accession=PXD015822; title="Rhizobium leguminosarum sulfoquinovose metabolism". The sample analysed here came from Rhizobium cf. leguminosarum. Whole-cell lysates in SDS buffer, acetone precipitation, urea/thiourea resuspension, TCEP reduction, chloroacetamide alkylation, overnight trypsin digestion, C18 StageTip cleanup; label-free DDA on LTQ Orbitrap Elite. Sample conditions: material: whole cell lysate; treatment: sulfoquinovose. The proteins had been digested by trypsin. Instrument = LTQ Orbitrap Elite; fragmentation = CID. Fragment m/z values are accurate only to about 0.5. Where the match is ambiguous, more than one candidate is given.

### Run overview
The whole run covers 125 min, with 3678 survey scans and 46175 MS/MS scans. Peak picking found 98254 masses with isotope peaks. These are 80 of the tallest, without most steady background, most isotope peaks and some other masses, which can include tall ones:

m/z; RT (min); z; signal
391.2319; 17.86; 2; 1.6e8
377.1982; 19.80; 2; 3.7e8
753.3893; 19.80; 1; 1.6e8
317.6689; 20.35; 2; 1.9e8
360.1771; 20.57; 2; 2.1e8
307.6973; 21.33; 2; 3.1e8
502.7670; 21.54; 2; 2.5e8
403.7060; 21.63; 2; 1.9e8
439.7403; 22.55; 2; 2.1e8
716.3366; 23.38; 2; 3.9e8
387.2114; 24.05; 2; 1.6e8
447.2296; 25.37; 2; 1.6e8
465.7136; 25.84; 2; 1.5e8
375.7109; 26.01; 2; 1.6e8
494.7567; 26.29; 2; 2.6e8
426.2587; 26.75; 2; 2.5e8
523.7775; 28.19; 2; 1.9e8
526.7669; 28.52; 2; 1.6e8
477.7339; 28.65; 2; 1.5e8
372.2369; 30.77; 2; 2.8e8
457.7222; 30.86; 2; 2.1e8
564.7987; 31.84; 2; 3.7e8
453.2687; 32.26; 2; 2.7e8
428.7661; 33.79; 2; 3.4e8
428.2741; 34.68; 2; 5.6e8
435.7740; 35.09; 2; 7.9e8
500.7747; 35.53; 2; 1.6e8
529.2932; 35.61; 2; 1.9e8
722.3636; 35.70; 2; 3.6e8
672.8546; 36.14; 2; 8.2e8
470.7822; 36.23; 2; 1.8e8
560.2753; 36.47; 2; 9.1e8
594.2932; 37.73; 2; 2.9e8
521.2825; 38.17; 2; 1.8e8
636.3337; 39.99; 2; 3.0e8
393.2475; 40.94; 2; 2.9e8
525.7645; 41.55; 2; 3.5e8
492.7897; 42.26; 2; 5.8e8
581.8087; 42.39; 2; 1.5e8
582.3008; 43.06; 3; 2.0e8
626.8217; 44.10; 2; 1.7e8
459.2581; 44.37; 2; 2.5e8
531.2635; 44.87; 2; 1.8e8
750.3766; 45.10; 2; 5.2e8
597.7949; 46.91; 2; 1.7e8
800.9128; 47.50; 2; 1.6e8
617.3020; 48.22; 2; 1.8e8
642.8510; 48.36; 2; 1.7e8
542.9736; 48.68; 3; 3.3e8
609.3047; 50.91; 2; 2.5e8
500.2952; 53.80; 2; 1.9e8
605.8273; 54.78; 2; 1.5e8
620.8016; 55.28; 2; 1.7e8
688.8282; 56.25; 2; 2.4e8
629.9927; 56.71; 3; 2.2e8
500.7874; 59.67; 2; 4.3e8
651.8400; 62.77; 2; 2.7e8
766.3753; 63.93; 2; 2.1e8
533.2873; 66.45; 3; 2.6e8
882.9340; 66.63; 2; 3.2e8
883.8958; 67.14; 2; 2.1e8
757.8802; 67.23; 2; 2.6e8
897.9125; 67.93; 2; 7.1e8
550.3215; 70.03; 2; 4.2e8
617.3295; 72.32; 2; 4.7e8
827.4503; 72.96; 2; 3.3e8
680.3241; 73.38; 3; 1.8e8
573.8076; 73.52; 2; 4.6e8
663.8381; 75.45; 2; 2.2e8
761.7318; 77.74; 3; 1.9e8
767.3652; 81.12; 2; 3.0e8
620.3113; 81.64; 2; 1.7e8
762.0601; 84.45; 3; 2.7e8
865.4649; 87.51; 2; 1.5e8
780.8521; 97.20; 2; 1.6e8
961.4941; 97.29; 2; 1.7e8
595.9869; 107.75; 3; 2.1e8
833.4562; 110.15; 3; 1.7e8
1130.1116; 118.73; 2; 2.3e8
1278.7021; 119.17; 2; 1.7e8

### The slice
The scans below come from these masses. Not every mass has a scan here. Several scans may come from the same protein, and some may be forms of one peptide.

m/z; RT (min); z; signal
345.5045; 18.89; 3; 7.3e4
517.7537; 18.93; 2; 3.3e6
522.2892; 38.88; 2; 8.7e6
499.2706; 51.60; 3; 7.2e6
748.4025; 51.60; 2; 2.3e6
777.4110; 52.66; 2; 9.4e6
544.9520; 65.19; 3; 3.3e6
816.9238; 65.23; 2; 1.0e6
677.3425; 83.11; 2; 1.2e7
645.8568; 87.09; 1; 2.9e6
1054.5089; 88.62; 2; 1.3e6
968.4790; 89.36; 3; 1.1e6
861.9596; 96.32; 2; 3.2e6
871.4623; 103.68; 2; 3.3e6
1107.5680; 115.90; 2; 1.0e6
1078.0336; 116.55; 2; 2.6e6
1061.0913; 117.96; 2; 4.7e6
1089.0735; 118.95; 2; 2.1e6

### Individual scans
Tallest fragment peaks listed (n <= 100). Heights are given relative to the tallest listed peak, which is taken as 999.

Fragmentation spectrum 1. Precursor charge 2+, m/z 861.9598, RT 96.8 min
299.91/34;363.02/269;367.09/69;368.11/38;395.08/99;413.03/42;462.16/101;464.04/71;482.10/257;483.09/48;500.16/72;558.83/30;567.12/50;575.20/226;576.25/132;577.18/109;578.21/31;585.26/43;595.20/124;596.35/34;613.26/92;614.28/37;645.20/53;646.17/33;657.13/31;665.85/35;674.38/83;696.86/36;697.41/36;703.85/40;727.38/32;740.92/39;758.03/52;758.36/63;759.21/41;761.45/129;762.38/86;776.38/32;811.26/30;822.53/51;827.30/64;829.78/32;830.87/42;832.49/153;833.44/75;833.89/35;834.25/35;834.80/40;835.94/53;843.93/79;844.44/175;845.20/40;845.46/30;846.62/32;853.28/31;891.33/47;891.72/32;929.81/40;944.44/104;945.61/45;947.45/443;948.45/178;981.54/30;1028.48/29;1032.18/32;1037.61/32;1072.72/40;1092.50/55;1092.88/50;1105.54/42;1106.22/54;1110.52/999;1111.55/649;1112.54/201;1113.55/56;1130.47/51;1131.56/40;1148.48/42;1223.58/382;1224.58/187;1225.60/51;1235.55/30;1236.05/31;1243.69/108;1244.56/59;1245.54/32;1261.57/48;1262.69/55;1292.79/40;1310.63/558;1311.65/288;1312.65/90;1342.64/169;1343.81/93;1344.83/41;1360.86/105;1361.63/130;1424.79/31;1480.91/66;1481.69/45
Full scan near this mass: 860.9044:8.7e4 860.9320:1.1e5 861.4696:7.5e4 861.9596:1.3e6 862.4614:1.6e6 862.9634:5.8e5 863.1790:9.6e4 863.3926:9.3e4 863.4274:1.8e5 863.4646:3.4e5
Leading candidate: ELGLSIYDASVLVSEK
Conf.: 0.99
Source protein: Aspartyl/glutamyl-tRNA(Asn/Gln) amidotransferase subunit B (gatB, A0A179BA24, Rhizobium leguminosarum)
Fragment annotation:
ion	m/z
y3	363.02
b4-H2O	395.08
y4	462.16
b5-H2O	482.10
b5-H2O M+1	483.09
b5	500.16
y5	575.20
a6	585.26
b6-H2O	595.20
b6-H2O M+1	596.35
b6	613.26
b6 M+1	614.28
y6	674.38
b7-H2O	758.36
y7	761.45
b7	776.38
y8	832.49
y8 M+1	833.44
b8	891.33
b9-H2O	944.44
b9-H2O M+1	945.61
y9	947.45
y9 M+1	948.45
y10-H2O	1092.50
y10	1110.52
y10 M+1	1111.55
b11-H2O	1130.47
b11-H2O M+1	1131.56
b11	1148.48
y11	1223.58
y11 M+1	1224.58
b12-H2O	1243.69
b12-H2O M+1	1244.56
b12	1261.57
y12	1310.63
y12 M+1	1311.65
b13-H2O	1342.64
b13-H2O M+1	1343.81
b13	1360.86

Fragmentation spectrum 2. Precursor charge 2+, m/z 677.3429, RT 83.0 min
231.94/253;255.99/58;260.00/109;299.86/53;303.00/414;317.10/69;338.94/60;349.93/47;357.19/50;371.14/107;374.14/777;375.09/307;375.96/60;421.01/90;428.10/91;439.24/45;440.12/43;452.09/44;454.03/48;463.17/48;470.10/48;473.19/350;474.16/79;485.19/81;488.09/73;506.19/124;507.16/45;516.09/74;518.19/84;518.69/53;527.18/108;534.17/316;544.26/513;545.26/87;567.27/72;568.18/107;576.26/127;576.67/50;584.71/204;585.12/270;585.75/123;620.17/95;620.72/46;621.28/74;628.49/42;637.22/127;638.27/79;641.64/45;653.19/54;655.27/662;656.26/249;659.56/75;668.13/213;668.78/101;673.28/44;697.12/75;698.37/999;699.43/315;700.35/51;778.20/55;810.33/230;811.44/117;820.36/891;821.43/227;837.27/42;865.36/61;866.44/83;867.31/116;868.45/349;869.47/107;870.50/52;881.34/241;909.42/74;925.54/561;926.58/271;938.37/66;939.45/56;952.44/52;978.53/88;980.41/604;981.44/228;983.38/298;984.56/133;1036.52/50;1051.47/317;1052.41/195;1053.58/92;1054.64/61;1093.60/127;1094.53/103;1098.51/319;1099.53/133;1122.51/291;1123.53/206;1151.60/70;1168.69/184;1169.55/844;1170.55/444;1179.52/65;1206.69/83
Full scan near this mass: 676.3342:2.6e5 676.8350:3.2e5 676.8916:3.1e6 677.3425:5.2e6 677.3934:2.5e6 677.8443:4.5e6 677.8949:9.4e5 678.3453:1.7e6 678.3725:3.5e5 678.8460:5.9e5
Leading candidate: AIADYFEAVAAGR
Conf.: 0.99
Source protein: a variant or close relative of Aspartyl/glutamyl-tRNA(Asn/Gln) amidotransferase subunit B (gatB, A0A179BA24, Rhizobium leguminosarum)
Fragment annotation:
ion	m/z
y2	231.94
b3	255.99
y3	303.00
y4-NH3	357.19
b4	371.14
y4	374.14
y5	473.19
y5 M+1	474.16
a5	506.19
b5-H2O	516.09
y6-NH3	527.18
b5	534.17
y6	544.26
y6 M+1	545.26
prec-H2O(2+)	668.13
y7	673.28
b7	810.33
b7 M+1	811.44
y8	820.36
y8 M+1	821.43
b8	881.34
a9	952.44
b9	980.41
b9 M+1	981.44
y9	983.38
y9 M+1	984.56
b10	1051.47
b10 M+1	1052.41
y10	1098.51
y10 M+1	1099.53
b11	1122.51
b11 M+1	1123.53
y11	1169.55
y11 M+1	1170.55
b12	1179.52

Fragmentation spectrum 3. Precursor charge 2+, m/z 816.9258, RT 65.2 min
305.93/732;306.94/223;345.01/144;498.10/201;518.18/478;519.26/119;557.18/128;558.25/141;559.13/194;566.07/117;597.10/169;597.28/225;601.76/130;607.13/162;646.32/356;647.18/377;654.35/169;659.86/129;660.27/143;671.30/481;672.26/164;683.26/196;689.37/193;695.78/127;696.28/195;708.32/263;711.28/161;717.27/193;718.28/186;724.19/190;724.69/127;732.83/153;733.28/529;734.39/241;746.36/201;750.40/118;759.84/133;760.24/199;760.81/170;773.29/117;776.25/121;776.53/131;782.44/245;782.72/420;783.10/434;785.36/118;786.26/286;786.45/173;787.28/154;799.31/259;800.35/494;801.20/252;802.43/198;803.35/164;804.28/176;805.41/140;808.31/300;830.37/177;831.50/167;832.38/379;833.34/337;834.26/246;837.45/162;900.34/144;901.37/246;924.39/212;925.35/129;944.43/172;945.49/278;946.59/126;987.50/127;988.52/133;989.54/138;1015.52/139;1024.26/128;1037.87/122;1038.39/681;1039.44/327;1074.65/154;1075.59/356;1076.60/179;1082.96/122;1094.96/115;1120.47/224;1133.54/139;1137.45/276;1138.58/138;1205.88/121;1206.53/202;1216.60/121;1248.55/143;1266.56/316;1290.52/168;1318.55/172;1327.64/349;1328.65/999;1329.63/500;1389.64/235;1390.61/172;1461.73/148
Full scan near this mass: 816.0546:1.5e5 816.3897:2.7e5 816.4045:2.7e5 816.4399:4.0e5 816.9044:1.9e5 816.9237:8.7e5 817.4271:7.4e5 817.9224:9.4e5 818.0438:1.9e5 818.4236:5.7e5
Leading candidate: SGVALMEIVSKPDMR
Conf.: 0.99
Source protein: Aspartyl/glutamyl-tRNA(Asn/Gln) amidotransferase subunit B (gatB, A0A179BA24, Rhizobium leguminosarum)
Fragment annotation:
ion	m/z
y2	305.93
y4	518.18
y4 M+1	519.26
b6	559.13
y5	646.32
y11(2+)	659.86
y6	733.28
y6 M+1	734.39
prec-H2O(2+)	808.31
y7	832.38
b9	900.34
y8	945.49
y8 M+1	946.59
b10	987.50
y9	1074.65
y11	1318.55
b13	1327.64
y12	1389.64
y12 M+1	1390.61

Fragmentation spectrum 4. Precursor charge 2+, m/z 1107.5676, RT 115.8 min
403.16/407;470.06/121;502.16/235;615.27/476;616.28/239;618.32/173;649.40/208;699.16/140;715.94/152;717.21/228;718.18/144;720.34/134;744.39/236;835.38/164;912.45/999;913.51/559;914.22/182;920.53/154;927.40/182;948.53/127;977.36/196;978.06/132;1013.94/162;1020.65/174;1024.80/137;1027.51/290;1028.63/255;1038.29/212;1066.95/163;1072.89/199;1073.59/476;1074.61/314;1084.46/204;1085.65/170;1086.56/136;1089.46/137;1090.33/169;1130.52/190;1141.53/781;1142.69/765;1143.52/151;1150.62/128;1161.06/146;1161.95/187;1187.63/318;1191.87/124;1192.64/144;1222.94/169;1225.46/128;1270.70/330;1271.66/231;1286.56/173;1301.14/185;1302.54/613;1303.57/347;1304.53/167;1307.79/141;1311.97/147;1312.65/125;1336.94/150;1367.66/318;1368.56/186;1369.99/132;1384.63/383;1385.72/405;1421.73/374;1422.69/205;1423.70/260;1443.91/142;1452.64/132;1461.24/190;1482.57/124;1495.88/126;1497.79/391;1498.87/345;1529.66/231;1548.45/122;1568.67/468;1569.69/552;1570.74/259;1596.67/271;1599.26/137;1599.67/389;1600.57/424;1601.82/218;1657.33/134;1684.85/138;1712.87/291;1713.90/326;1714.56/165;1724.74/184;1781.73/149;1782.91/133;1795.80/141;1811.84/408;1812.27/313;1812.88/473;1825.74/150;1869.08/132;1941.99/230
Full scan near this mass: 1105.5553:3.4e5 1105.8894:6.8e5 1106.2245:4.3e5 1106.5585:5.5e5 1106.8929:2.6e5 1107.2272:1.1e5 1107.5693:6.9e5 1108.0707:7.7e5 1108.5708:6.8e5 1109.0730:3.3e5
Leading candidate: DLFEIVLNEGGDPAEIVEVR
Conf.: 0.99
Source protein: a variant or close relative of Aspartyl/glutamyl-tRNA(Asn/Gln) amidotransferase subunit B (gatB, A0A179BA24, Rhizobium leguminosarum)
Fragment annotation:
ion	m/z
y3	403.16
y4	502.16
y5	615.27
y5 M+1	616.28
b5	618.32
b6	717.21
y6	744.39
y8	912.45
y8 M+1	913.51
b8-NH3	927.40
y9	1027.51
b9	1073.59
b9 M+1	1074.61
y10	1084.46
y10 M+1	1085.65
b10	1130.52
y11	1141.53
b11	1187.63
y12	1270.70
y12 M+1	1271.66
b12	1302.54
b12 M+1	1303.57
y13	1384.63
y13 M+1	1385.72
b14-H2O	1452.64
y14	1497.79
y14 M+1	1498.87
y15	1596.67
b15	1599.67
b15 M+1	1600.57
b16	1712.87
b16 M+1	1713.90
b17	1811.84

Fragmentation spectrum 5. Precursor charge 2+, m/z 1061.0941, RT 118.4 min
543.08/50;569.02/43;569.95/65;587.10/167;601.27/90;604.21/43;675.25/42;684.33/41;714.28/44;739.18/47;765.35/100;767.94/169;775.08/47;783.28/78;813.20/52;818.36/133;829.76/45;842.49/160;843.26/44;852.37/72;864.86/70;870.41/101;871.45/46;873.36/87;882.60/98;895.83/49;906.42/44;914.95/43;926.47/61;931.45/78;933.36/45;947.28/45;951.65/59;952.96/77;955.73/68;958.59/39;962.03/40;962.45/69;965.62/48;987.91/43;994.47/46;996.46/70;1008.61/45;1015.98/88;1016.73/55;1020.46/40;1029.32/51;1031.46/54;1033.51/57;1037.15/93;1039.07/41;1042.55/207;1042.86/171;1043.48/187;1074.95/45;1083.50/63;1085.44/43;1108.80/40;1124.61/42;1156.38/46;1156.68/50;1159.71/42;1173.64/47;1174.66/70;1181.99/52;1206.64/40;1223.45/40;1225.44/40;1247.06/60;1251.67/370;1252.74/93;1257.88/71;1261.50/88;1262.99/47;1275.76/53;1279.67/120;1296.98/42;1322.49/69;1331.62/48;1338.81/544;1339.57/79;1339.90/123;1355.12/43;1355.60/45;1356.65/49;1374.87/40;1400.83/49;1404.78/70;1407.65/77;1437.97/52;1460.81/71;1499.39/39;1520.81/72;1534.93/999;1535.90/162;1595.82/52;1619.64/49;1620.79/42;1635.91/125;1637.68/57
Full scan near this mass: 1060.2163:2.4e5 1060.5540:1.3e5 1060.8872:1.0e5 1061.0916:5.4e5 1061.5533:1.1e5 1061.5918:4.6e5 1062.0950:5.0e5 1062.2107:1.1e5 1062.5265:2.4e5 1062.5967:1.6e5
Leading candidate: DIEQTPVSPAQLGAIIDLIK
Conf.: 0.99
Source protein: Aspartyl/glutamyl-tRNA(Asn/Gln) amidotransferase subunit B (gatB, A0A179BA24, Rhizobium leguminosarum)
Fragment annotation:
ion	m/z
b5	587.10
y5	601.27
b6	684.33
y6	714.28
b7-H2O	765.35
y15(2+)	767.94
b7	783.28
y16(2+)	818.36
y8	842.49
b8-H2O	852.37
b8	870.41
b8 M+1	871.45
y17(2+)	882.60
y9	955.73
b10-H2O	1020.46
y12	1251.67
y12 M+1	1252.74
b12-H2O	1261.50
b12	1279.67
y13	1338.81
b14	1407.65
y14	1437.97
b15	1520.81
y15	1534.93
y15 M+1	1535.90
y16	1635.91

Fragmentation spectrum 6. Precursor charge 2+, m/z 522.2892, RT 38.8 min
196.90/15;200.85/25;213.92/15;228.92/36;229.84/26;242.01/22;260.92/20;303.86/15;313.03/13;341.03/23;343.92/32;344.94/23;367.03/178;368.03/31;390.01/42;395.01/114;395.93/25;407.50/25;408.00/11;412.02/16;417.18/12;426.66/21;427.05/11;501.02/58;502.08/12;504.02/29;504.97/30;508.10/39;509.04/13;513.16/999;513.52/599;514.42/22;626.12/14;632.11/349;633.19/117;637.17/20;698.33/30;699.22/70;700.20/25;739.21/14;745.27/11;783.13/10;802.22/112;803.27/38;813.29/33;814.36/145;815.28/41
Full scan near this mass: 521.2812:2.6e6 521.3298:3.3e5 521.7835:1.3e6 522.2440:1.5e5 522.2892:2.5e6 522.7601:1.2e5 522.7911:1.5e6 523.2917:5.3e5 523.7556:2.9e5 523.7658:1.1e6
Leading candidate: QIGILEEGGK
Conf.: 0.50
Source protein: Aspartyl/glutamyl-tRNA(Asn/Gln) amidotransferase subunit B (gatB, A0A179BA24, Rhizobium leguminosarum), if the peptide is right
Fragment annotation:
ion	m/z
b2	242.01
y3	260.92
y4	390.01
b4-NH3	395.01
b4-NH3 M+1	395.93
y5-H2O	501.02
b5-NH3	508.10
b5-NH3 M+1	509.04
prec-H2O(2+)	513.16
y6	632.11
y6 M+1	633.19
y8	802.22
y8 M+1	803.27

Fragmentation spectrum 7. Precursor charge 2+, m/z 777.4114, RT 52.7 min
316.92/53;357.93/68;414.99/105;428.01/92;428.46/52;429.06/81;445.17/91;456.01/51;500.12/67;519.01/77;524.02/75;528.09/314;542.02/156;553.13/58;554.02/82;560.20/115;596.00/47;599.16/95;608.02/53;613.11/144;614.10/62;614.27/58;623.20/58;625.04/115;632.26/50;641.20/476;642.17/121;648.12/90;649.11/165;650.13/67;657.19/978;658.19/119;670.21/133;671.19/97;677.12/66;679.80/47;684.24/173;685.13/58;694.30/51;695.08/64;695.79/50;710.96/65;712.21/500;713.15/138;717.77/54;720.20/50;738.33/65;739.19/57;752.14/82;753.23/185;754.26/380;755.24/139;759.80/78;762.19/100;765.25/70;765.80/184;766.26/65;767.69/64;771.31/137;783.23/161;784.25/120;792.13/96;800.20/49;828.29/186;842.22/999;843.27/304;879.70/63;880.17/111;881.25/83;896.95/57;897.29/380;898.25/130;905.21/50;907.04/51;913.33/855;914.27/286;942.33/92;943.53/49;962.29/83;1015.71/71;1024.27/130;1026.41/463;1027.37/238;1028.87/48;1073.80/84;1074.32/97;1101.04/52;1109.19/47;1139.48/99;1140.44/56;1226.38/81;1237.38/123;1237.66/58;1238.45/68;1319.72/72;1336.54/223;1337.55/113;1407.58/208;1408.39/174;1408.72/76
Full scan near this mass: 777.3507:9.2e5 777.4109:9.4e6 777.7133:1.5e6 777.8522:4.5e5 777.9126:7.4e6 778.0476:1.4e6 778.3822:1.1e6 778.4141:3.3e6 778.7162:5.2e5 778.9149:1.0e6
Leading candidate: AVDEIIAANPDQVAK
Conf.: 0.99
Source protein: Aspartyl/glutamyl-tRNA(Asn/Gln) amidotransferase subunit B (gatB, A0A179BA24, Rhizobium leguminosarum)
Fragment annotation:
ion	m/z
y3	316.92
b4	414.99
y4	445.17
a5	500.12
b5	528.09
y5	560.20
a6	613.11
b6-H2O	623.20
b6	641.20
b6 M+1	642.17
y6	657.19
y6 M+1	658.19
a7	684.24
b7-H2O	694.30
b7	712.21
b7 M+1	713.15
y7-H2O	753.23
y7-NH3	754.26
y7-NH3 M+1	755.24
b8-H2O	765.25
y7	771.31
b8	783.23
y8	842.22
y8 M+1	843.27
b9	897.29
b9 M+1	898.25
y9	913.33
y9 M+1	914.27
y10	1026.41
y10 M+1	1027.37
y11	1139.48
y11 M+1	1140.44
b12	1237.38
b13	1336.54
b13 M+1	1337.55
b14	1407.58
b14 M+1	1408.39

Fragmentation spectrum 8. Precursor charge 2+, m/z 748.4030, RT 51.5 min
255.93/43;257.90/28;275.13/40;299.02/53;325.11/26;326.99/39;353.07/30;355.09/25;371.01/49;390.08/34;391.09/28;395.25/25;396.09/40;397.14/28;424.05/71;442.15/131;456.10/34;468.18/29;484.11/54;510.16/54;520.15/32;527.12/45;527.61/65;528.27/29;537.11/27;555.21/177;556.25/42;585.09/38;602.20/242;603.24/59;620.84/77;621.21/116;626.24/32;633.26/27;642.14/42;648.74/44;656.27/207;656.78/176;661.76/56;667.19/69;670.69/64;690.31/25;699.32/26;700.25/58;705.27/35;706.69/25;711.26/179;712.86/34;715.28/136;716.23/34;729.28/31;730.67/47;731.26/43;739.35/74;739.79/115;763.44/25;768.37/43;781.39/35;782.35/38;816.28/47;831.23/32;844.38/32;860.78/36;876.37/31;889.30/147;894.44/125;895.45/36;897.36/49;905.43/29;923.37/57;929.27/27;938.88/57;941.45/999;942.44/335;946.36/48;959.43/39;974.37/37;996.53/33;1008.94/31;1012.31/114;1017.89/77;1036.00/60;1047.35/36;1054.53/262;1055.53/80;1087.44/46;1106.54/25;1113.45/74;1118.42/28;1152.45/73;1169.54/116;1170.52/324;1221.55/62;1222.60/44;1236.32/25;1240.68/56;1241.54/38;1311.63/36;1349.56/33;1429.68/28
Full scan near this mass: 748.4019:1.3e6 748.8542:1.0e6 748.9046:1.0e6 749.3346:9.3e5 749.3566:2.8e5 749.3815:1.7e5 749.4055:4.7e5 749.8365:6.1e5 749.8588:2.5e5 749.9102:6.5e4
Leading candidate: ALAADLPELPDDKK
Conf.: 0.99
Source protein: a variant or close relative of Aspartyl/glutamyl-tRNA(Asn/Gln) amidotransferase subunit B (gatB, A0A179BA24, Rhizobium leguminosarum)
Fragment annotation:
ion	m/z
y2	275.13
y3	390.08
b5	442.15
b6	555.21
b6 M+1	556.25
y5	602.20
y5 M+1	603.24
y11(2+)	621.21
y12(2+)	656.27
y6	715.28
y6 M+1	716.23
b8-H2O	763.44
b8	781.39
y7	844.38
b9-H2O	876.37
b9	894.44
b9 M+1	895.45
y8-H2O	923.37
y8	941.45
y8 M+1	942.44
y9	1054.53
y9 M+1	1055.53
b11	1106.54
y10	1169.54
b12	1221.55
y11	1240.68
y11 M+1	1241.54
y12	1311.63
b13	1349.56

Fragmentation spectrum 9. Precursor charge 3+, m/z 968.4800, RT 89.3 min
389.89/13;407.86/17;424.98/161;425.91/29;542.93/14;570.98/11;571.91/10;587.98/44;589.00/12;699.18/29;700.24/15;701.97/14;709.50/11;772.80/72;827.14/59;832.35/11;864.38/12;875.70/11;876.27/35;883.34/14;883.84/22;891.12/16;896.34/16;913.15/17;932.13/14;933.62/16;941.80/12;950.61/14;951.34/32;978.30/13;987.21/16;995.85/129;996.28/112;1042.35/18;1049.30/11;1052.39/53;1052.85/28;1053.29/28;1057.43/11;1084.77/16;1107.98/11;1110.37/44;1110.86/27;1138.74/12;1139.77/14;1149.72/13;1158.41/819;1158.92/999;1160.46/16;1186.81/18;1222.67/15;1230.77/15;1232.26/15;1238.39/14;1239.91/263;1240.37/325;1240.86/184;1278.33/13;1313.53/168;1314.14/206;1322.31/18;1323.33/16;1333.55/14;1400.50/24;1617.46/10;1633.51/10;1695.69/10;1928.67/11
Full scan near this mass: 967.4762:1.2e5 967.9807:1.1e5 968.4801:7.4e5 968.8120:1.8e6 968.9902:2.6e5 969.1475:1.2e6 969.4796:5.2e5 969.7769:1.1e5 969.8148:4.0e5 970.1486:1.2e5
Leading candidate: NYFYPDLPQGYQISQFKDPIVGEGK
Conf.: 0.90
Source protein: Aspartyl/glutamyl-tRNA(Asn/Gln) amidotransferase subunit B (gatB, A0A179BA24, Rhizobium leguminosarum)
Fragment annotation:
ion	m/z
b3	424.98
b3 M+1	425.91
b4	587.98
b4 M+1	589.00
y7	699.18
y7 M+1	700.24
y21(3+)	772.80
y22(3+)	827.14
y23(3+)	876.27
y16(2+)	883.84
y18(2+)	995.85
y19(2+)	1052.39
y21(2+)	1158.92
y22(2+)	1240.37
y23(2+)	1314.14
y13-NH3	1400.50

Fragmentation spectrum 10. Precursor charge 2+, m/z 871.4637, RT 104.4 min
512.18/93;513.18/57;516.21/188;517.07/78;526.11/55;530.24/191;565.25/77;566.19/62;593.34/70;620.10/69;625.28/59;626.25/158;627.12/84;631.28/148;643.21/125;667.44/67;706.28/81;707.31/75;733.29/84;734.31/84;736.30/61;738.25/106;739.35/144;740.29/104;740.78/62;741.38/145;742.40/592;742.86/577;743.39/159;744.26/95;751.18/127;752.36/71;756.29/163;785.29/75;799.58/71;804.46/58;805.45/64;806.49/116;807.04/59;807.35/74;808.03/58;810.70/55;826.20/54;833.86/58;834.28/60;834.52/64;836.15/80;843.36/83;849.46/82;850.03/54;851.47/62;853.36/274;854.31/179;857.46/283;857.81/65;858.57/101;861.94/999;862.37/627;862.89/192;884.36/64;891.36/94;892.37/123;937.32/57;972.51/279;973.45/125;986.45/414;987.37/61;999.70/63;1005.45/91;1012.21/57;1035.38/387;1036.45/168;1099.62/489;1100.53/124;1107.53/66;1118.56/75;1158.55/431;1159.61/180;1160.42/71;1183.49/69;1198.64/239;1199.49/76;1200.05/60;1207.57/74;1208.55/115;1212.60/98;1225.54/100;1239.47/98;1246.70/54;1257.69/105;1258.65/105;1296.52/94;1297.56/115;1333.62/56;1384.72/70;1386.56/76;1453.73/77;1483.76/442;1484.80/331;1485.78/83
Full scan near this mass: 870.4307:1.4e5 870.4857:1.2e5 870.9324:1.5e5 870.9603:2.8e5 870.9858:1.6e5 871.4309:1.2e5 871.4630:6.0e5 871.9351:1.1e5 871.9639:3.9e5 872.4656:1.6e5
Leading candidate: TAANWVIN(deam)DLLGALNR
Conf.: 0.40
Competing matches: EKPEVWDILDEVIR via the M+1 peak - 0.05
More than one sequence is compatible with the scan.
Source protein: Aspartyl/glutamyl-tRNA(Asn/Gln) amidotransferase subunit B (gatB, A0A179BA24, Rhizobium leguminosarum), if the peptide is right
Fragment annotation for the leading candidate:
ion	m/z
y5-H2O	512.18
a5	516.21
b5-H2O	526.11
y5	530.24
b6-NH3	626.25
b6-NH3 M+1	627.12
b6 or y6	643.21
b7-H2O	738.25
b7-NH3 or y7-NH3	739.35
b7 or y7	756.29
b8-H2O or y8-H2O	853.36
prec-H2O(2+)	862.37
y9	986.45
y9 M+1	987.37
y10	1099.62
y10 M+1	1100.53
y11	1198.64
y11 M+1	1199.49
b11	1212.60
y12	1384.72
b14	1453.73

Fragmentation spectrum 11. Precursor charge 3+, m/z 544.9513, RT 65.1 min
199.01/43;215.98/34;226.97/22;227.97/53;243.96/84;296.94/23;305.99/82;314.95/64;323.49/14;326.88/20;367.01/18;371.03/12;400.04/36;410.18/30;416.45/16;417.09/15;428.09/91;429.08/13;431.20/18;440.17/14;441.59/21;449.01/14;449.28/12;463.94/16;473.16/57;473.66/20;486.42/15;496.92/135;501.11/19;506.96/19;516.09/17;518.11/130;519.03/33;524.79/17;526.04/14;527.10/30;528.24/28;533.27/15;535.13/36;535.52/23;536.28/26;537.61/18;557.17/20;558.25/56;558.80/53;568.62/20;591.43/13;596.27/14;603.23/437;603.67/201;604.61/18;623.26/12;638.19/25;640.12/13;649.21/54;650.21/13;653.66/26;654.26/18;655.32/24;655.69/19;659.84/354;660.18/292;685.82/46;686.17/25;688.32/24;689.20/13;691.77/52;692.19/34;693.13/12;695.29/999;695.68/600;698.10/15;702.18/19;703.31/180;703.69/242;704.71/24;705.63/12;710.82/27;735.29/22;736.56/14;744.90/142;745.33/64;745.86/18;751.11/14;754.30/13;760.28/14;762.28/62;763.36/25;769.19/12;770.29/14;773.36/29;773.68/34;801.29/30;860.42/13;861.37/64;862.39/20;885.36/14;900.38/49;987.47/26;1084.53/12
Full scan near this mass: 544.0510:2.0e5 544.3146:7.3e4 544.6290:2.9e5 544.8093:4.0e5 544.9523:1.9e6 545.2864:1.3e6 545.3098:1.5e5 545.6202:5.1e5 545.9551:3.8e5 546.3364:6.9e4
Same neutral mass as scan 3, in a different charge state and at about the same time. The peaks in common include that scan's b9, b10, y2, y4 and y11(2+).
Leading candidate: SGVALMEIVSKPDMR
Conf.: 0.99
Source protein: Aspartyl/glutamyl-tRNA(Asn/Gln) amidotransferase subunit B (gatB, A0A179BA24, Rhizobium leguminosarum)
Fragment annotation:
ion	m/z
a3	215.98
b3	243.96
y2	305.99
b4	314.95
b5-H2O	410.18
b5	428.09
b5 M+1	429.08
y8(2+)	473.16
y13(3+)	496.92
y4	518.11
y4 M+1	519.03
b11(2+)	558.25
y10(2+)	603.23
y11(2+)	659.84
b7	688.32
b7 M+1	689.20
y12(2+)	695.29
y13(2+)	744.90
y14(2+)	773.36
b8	801.29
b9	900.38
b10	987.47

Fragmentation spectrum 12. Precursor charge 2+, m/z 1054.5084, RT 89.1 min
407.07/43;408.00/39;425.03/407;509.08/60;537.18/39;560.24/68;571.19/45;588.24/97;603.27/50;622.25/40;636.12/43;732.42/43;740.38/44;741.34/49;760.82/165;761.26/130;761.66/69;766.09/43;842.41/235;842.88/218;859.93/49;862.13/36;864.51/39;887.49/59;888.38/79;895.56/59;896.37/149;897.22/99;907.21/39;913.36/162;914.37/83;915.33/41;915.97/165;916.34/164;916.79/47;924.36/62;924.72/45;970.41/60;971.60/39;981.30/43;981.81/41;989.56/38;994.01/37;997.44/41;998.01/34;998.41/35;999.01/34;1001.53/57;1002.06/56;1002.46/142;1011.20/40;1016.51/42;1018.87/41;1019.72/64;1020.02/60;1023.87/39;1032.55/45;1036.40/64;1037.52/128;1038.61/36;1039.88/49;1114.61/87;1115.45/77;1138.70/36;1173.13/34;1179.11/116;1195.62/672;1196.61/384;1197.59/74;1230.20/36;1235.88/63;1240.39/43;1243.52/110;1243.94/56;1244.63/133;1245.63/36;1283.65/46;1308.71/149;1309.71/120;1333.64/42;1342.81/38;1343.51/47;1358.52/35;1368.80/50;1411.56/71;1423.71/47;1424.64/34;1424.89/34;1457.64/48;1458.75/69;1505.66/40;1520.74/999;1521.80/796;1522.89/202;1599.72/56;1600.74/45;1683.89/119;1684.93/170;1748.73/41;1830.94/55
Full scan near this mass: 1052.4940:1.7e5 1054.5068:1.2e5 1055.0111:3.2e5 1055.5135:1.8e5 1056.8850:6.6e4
Compared with scan 9, the neutral mass is about 795.42 Da lighter. Shared peaks include scan 9's b3 and b4. Moved by the same mass, divided by the ion's charge: scan 9's y21(2+) to 760.82 (y13(2+) here), y22(2+) to 842.41 (y14(2+) here), y23(2+) to 915.97 (y15(2+) here).
Leading candidate: NYFYPDLPQGYQISQFK
Conf.: 0.99
Source protein: Aspartyl/glutamyl-tRNA(Asn/Gln) amidotransferase subunit B (gatB, A0A179BA24, Rhizobium leguminosarum)
Fragment annotation:
ion	m/z
b3-H2O	407.07
b3	425.03
a4	560.24
b4-NH3	571.19
b4	588.24
y5	622.25
y6-H2O	732.42
y13(2+)	760.82
y14(2+)	842.41
b7-NH3	896.37
b7-NH3 M+1	897.22
b7	913.36
b7 M+1	914.37
y15(2+)	915.97
y8	970.41
y8 M+1	971.60
y16(2+)	997.44
y10	1195.62
y10 M+1	1196.61
y11	1308.71
y11 M+1	1309.71
b11	1358.52
y12	1423.71
y12 M+1	1424.64
y13	1520.74
y13 M+1	1521.80
b13	1599.72
b13 M+1	1600.74
y14	1683.89
y15	1830.94

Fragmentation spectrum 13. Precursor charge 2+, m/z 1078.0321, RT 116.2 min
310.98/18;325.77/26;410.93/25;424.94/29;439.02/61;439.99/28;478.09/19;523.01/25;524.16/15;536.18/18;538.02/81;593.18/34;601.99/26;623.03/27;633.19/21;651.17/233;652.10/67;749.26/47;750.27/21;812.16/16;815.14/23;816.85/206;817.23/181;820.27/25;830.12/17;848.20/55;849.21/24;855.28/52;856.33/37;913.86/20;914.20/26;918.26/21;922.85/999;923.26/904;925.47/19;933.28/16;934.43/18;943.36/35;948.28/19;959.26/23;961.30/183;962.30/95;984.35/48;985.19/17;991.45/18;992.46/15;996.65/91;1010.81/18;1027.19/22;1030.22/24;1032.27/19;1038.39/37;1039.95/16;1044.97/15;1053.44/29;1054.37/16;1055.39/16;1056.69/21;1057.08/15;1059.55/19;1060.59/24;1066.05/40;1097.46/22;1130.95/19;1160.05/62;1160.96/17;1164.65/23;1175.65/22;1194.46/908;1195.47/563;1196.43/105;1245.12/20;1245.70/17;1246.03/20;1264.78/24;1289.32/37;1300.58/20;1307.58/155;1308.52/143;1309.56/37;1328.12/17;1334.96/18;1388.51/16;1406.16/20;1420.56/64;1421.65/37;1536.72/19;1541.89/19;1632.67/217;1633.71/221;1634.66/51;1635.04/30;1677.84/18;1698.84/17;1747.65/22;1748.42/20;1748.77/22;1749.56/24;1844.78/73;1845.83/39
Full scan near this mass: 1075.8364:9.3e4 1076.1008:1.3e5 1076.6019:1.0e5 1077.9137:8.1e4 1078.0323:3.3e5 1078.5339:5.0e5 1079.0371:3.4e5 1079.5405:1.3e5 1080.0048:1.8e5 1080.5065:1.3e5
Leading candidate: YFPDPDLLPLEFDDAFIK
Conf.: 0.99
Source protein: Aspartyl/glutamyl-tRNA(Asn/Gln) amidotransferase subunit B (gatB, A0A179BA24, Rhizobium leguminosarum)
Fragment annotation:
ion	m/z
b4	523.01
y5	593.18
b5-H2O	601.99
y14(2+)	816.85
a7	820.27
b7	848.20
b7 M+1	849.21
y7	855.28
y7 M+1	856.33
y16(2+)	922.85
b8-H2O	943.36
b8	961.30
b8 M+1	962.30
y8	984.35
y8 M+1	985.19
y17(2+)	996.65
y9	1097.46
y10	1194.46
y10 M+1	1195.47
y11	1307.58
y11 M+1	1308.52
y12	1420.56
y12 M+1	1421.65
y14	1632.67
y14 M+1	1633.71
y15	1747.65
y16	1844.78
y16 M+1	1845.83

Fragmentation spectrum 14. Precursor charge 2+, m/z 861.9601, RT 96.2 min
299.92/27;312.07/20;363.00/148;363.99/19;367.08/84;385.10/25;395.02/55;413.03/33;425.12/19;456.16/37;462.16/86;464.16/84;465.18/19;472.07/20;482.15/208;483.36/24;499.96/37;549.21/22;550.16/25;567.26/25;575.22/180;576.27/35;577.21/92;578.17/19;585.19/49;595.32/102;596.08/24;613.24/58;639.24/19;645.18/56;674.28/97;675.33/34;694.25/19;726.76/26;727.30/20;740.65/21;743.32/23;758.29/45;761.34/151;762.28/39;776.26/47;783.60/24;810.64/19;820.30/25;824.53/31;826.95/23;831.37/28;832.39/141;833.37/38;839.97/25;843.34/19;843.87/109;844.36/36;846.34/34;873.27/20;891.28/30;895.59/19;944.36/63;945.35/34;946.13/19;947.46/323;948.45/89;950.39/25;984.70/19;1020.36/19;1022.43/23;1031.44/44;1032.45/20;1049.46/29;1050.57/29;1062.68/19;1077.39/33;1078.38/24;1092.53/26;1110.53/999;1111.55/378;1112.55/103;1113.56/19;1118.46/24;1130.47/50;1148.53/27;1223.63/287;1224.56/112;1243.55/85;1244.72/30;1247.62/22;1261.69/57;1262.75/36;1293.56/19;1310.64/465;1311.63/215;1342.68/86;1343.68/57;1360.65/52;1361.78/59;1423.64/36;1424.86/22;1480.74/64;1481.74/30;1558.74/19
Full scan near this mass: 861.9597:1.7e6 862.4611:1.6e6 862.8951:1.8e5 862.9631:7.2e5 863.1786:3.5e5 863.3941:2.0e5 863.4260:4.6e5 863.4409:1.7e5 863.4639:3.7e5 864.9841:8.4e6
Same precursor as scan 1. Shared peaks include that scan's y5, y6, y7, y8, y9, y10, y11 and y12.
Leading candidate: ELGLSIYDASVLVSEK
Conf.: 0.99
Source protein: Aspartyl/glutamyl-tRNA(Asn/Gln) amidotransferase subunit B (gatB, A0A179BA24, Rhizobium leguminosarum)
Fragment annotation:
ion	m/z
y3	363.00
y3 M+1	363.99
a4	385.10
b4	413.03
y4	462.16
b5-H2O	482.15
y5	575.22
y5 M+1	576.27
a6	585.19
b6-H2O	595.32
b6	613.24
y6	674.28
y6 M+1	675.33
y7-H2O	743.32
b7-H2O	758.29
y7	761.34
y7 M+1	762.28
b7	776.26
y8	832.39
y8 M+1	833.37
b8	891.28
b9-H2O	944.36
b9-H2O M+1	945.35
y9	947.46
y9 M+1	948.45
b10-H2O	1031.44
b10-H2O M+1	1032.45
b10	1049.46
y10-H2O	1092.53
y10	1110.53
y10 M+1	1111.55
b11-H2O	1130.47
b11	1148.53
y11	1223.63
y11 M+1	1224.56
b12-H2O	1243.55
b12-H2O M+1	1244.72
b12	1261.69
b12 M+1	1262.75
y12	1310.64
y12 M+1	1311.63
b13-H2O	1342.68
b13-H2O M+1	1343.68
b13	1360.65
y13	1423.64
y14	1480.74
y14 M+1	1481.74
b15-H2O	1558.74

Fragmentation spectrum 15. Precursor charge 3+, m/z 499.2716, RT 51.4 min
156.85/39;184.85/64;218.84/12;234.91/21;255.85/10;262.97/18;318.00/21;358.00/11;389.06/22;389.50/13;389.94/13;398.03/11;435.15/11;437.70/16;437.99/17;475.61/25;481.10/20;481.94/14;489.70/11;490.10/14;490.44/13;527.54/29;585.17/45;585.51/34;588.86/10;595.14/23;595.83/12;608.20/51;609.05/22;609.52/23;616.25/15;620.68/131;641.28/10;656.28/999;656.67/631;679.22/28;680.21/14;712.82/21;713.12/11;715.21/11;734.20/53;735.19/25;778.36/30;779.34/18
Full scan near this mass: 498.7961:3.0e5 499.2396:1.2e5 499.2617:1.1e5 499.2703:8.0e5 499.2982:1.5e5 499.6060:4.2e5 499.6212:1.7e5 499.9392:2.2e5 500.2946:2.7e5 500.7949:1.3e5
Leading candidate: ALAADLPELPDDKK
Conf.: 0.99
Source protein: a variant or close relative of Aspartyl/glutamyl-tRNA(Asn/Gln) amidotransferase subunit B (gatB, A0A179BA24, Rhizobium leguminosarum)
Fragment annotation:
ion	m/z
y10(2+)	585.51
y11(2+)	620.68
y12(2+)	656.28
y13(2+)	712.82

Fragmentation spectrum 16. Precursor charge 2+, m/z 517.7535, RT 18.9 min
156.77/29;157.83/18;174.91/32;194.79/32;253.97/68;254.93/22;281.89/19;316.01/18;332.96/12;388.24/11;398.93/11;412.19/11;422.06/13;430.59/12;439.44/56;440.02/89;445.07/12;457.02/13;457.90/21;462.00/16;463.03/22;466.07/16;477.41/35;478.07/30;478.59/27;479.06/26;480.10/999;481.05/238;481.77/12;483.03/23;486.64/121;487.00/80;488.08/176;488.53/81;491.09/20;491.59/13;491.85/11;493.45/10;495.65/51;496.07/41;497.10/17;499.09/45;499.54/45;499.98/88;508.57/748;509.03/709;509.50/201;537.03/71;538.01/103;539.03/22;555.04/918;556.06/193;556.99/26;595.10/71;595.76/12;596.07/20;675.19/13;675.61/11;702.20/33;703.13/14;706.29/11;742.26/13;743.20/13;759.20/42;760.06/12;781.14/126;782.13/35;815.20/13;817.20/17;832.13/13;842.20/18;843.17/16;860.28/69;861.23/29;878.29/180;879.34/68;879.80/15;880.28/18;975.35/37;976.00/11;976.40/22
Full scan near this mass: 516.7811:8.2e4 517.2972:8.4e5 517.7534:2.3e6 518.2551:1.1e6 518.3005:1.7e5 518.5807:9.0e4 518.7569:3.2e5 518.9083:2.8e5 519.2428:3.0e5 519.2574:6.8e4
Leading candidate: RPGEDFGTR
Conf.: 0.99
Source protein: Aspartyl/glutamyl-tRNA(Asn/Gln) amidotransferase subunit B (gatB, A0A179BA24, Rhizobium leguminosarum)
Fragment annotation:
ion	m/z
y1	174.91
b2	253.97
b4	440.02
y4-NH3	463.03
y4	480.10
y4 M+1	481.05
prec-H2O(2+)	508.57
b5-H2O	537.03
b5-NH3	538.01
b5-NH3 M+1	539.03
b5	555.04
b5 M+1	556.06
y5	595.10
b6	702.20
b6 M+1	703.13
b7	759.20
b7 M+1	760.06
y7	781.14
y7 M+1	782.13
y8	878.29
y8 M+1	879.34

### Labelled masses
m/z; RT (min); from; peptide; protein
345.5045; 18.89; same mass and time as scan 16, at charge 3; RPGEDFGTR; gatB
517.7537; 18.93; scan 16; RPGEDFGTR; gatB
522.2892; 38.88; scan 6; QIGILEEGGK (uncertain); gatB, if the peptide is right
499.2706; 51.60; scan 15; ALAADLPELPDDKK; a variant or close relative of gatB
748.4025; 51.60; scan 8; ALAADLPELPDDKK; a variant or close relative of gatB
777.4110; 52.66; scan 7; AVDEIIAANPDQVAK; gatB
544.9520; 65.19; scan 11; SGVALMEIVSKPDMR; gatB
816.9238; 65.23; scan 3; SGVALMEIVSKPDMR; gatB
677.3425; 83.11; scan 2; AIADYFEAVAAGR; a variant or close relative of gatB
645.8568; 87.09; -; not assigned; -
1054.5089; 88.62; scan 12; NYFYPDLPQGYQISQFK; gatB
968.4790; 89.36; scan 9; NYFYPDLPQGYQISQFKDPIVGEGK; gatB
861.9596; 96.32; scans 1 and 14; ELGLSIYDASVLVSEK; gatB
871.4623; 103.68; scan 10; TAANWVIN(deam)DLLGALNR (only a guess); gatB, if the peptide is right
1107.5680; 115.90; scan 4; DLFEIVLNEGGDPAEIVEVR; a variant or close relative of gatB
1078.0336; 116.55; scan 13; YFPDPDLLPLEFDDAFIK; gatB
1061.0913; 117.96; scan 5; DIEQTPVSPAQLGAIIDLIK; gatB
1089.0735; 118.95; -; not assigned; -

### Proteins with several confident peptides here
- Scans 1, 2, 3, 4, 5, 7, 8, 9, 11, 12, 13, 14, 15 and 16: 11 peptides of Aspartyl/glutamyl-tRNA(Asn/Gln) amidotransferase subunit B (gatB, A0A179BA24, Rhizobium leguminosarum) or of its close relatives. Scans 6 and 10 may belong here too.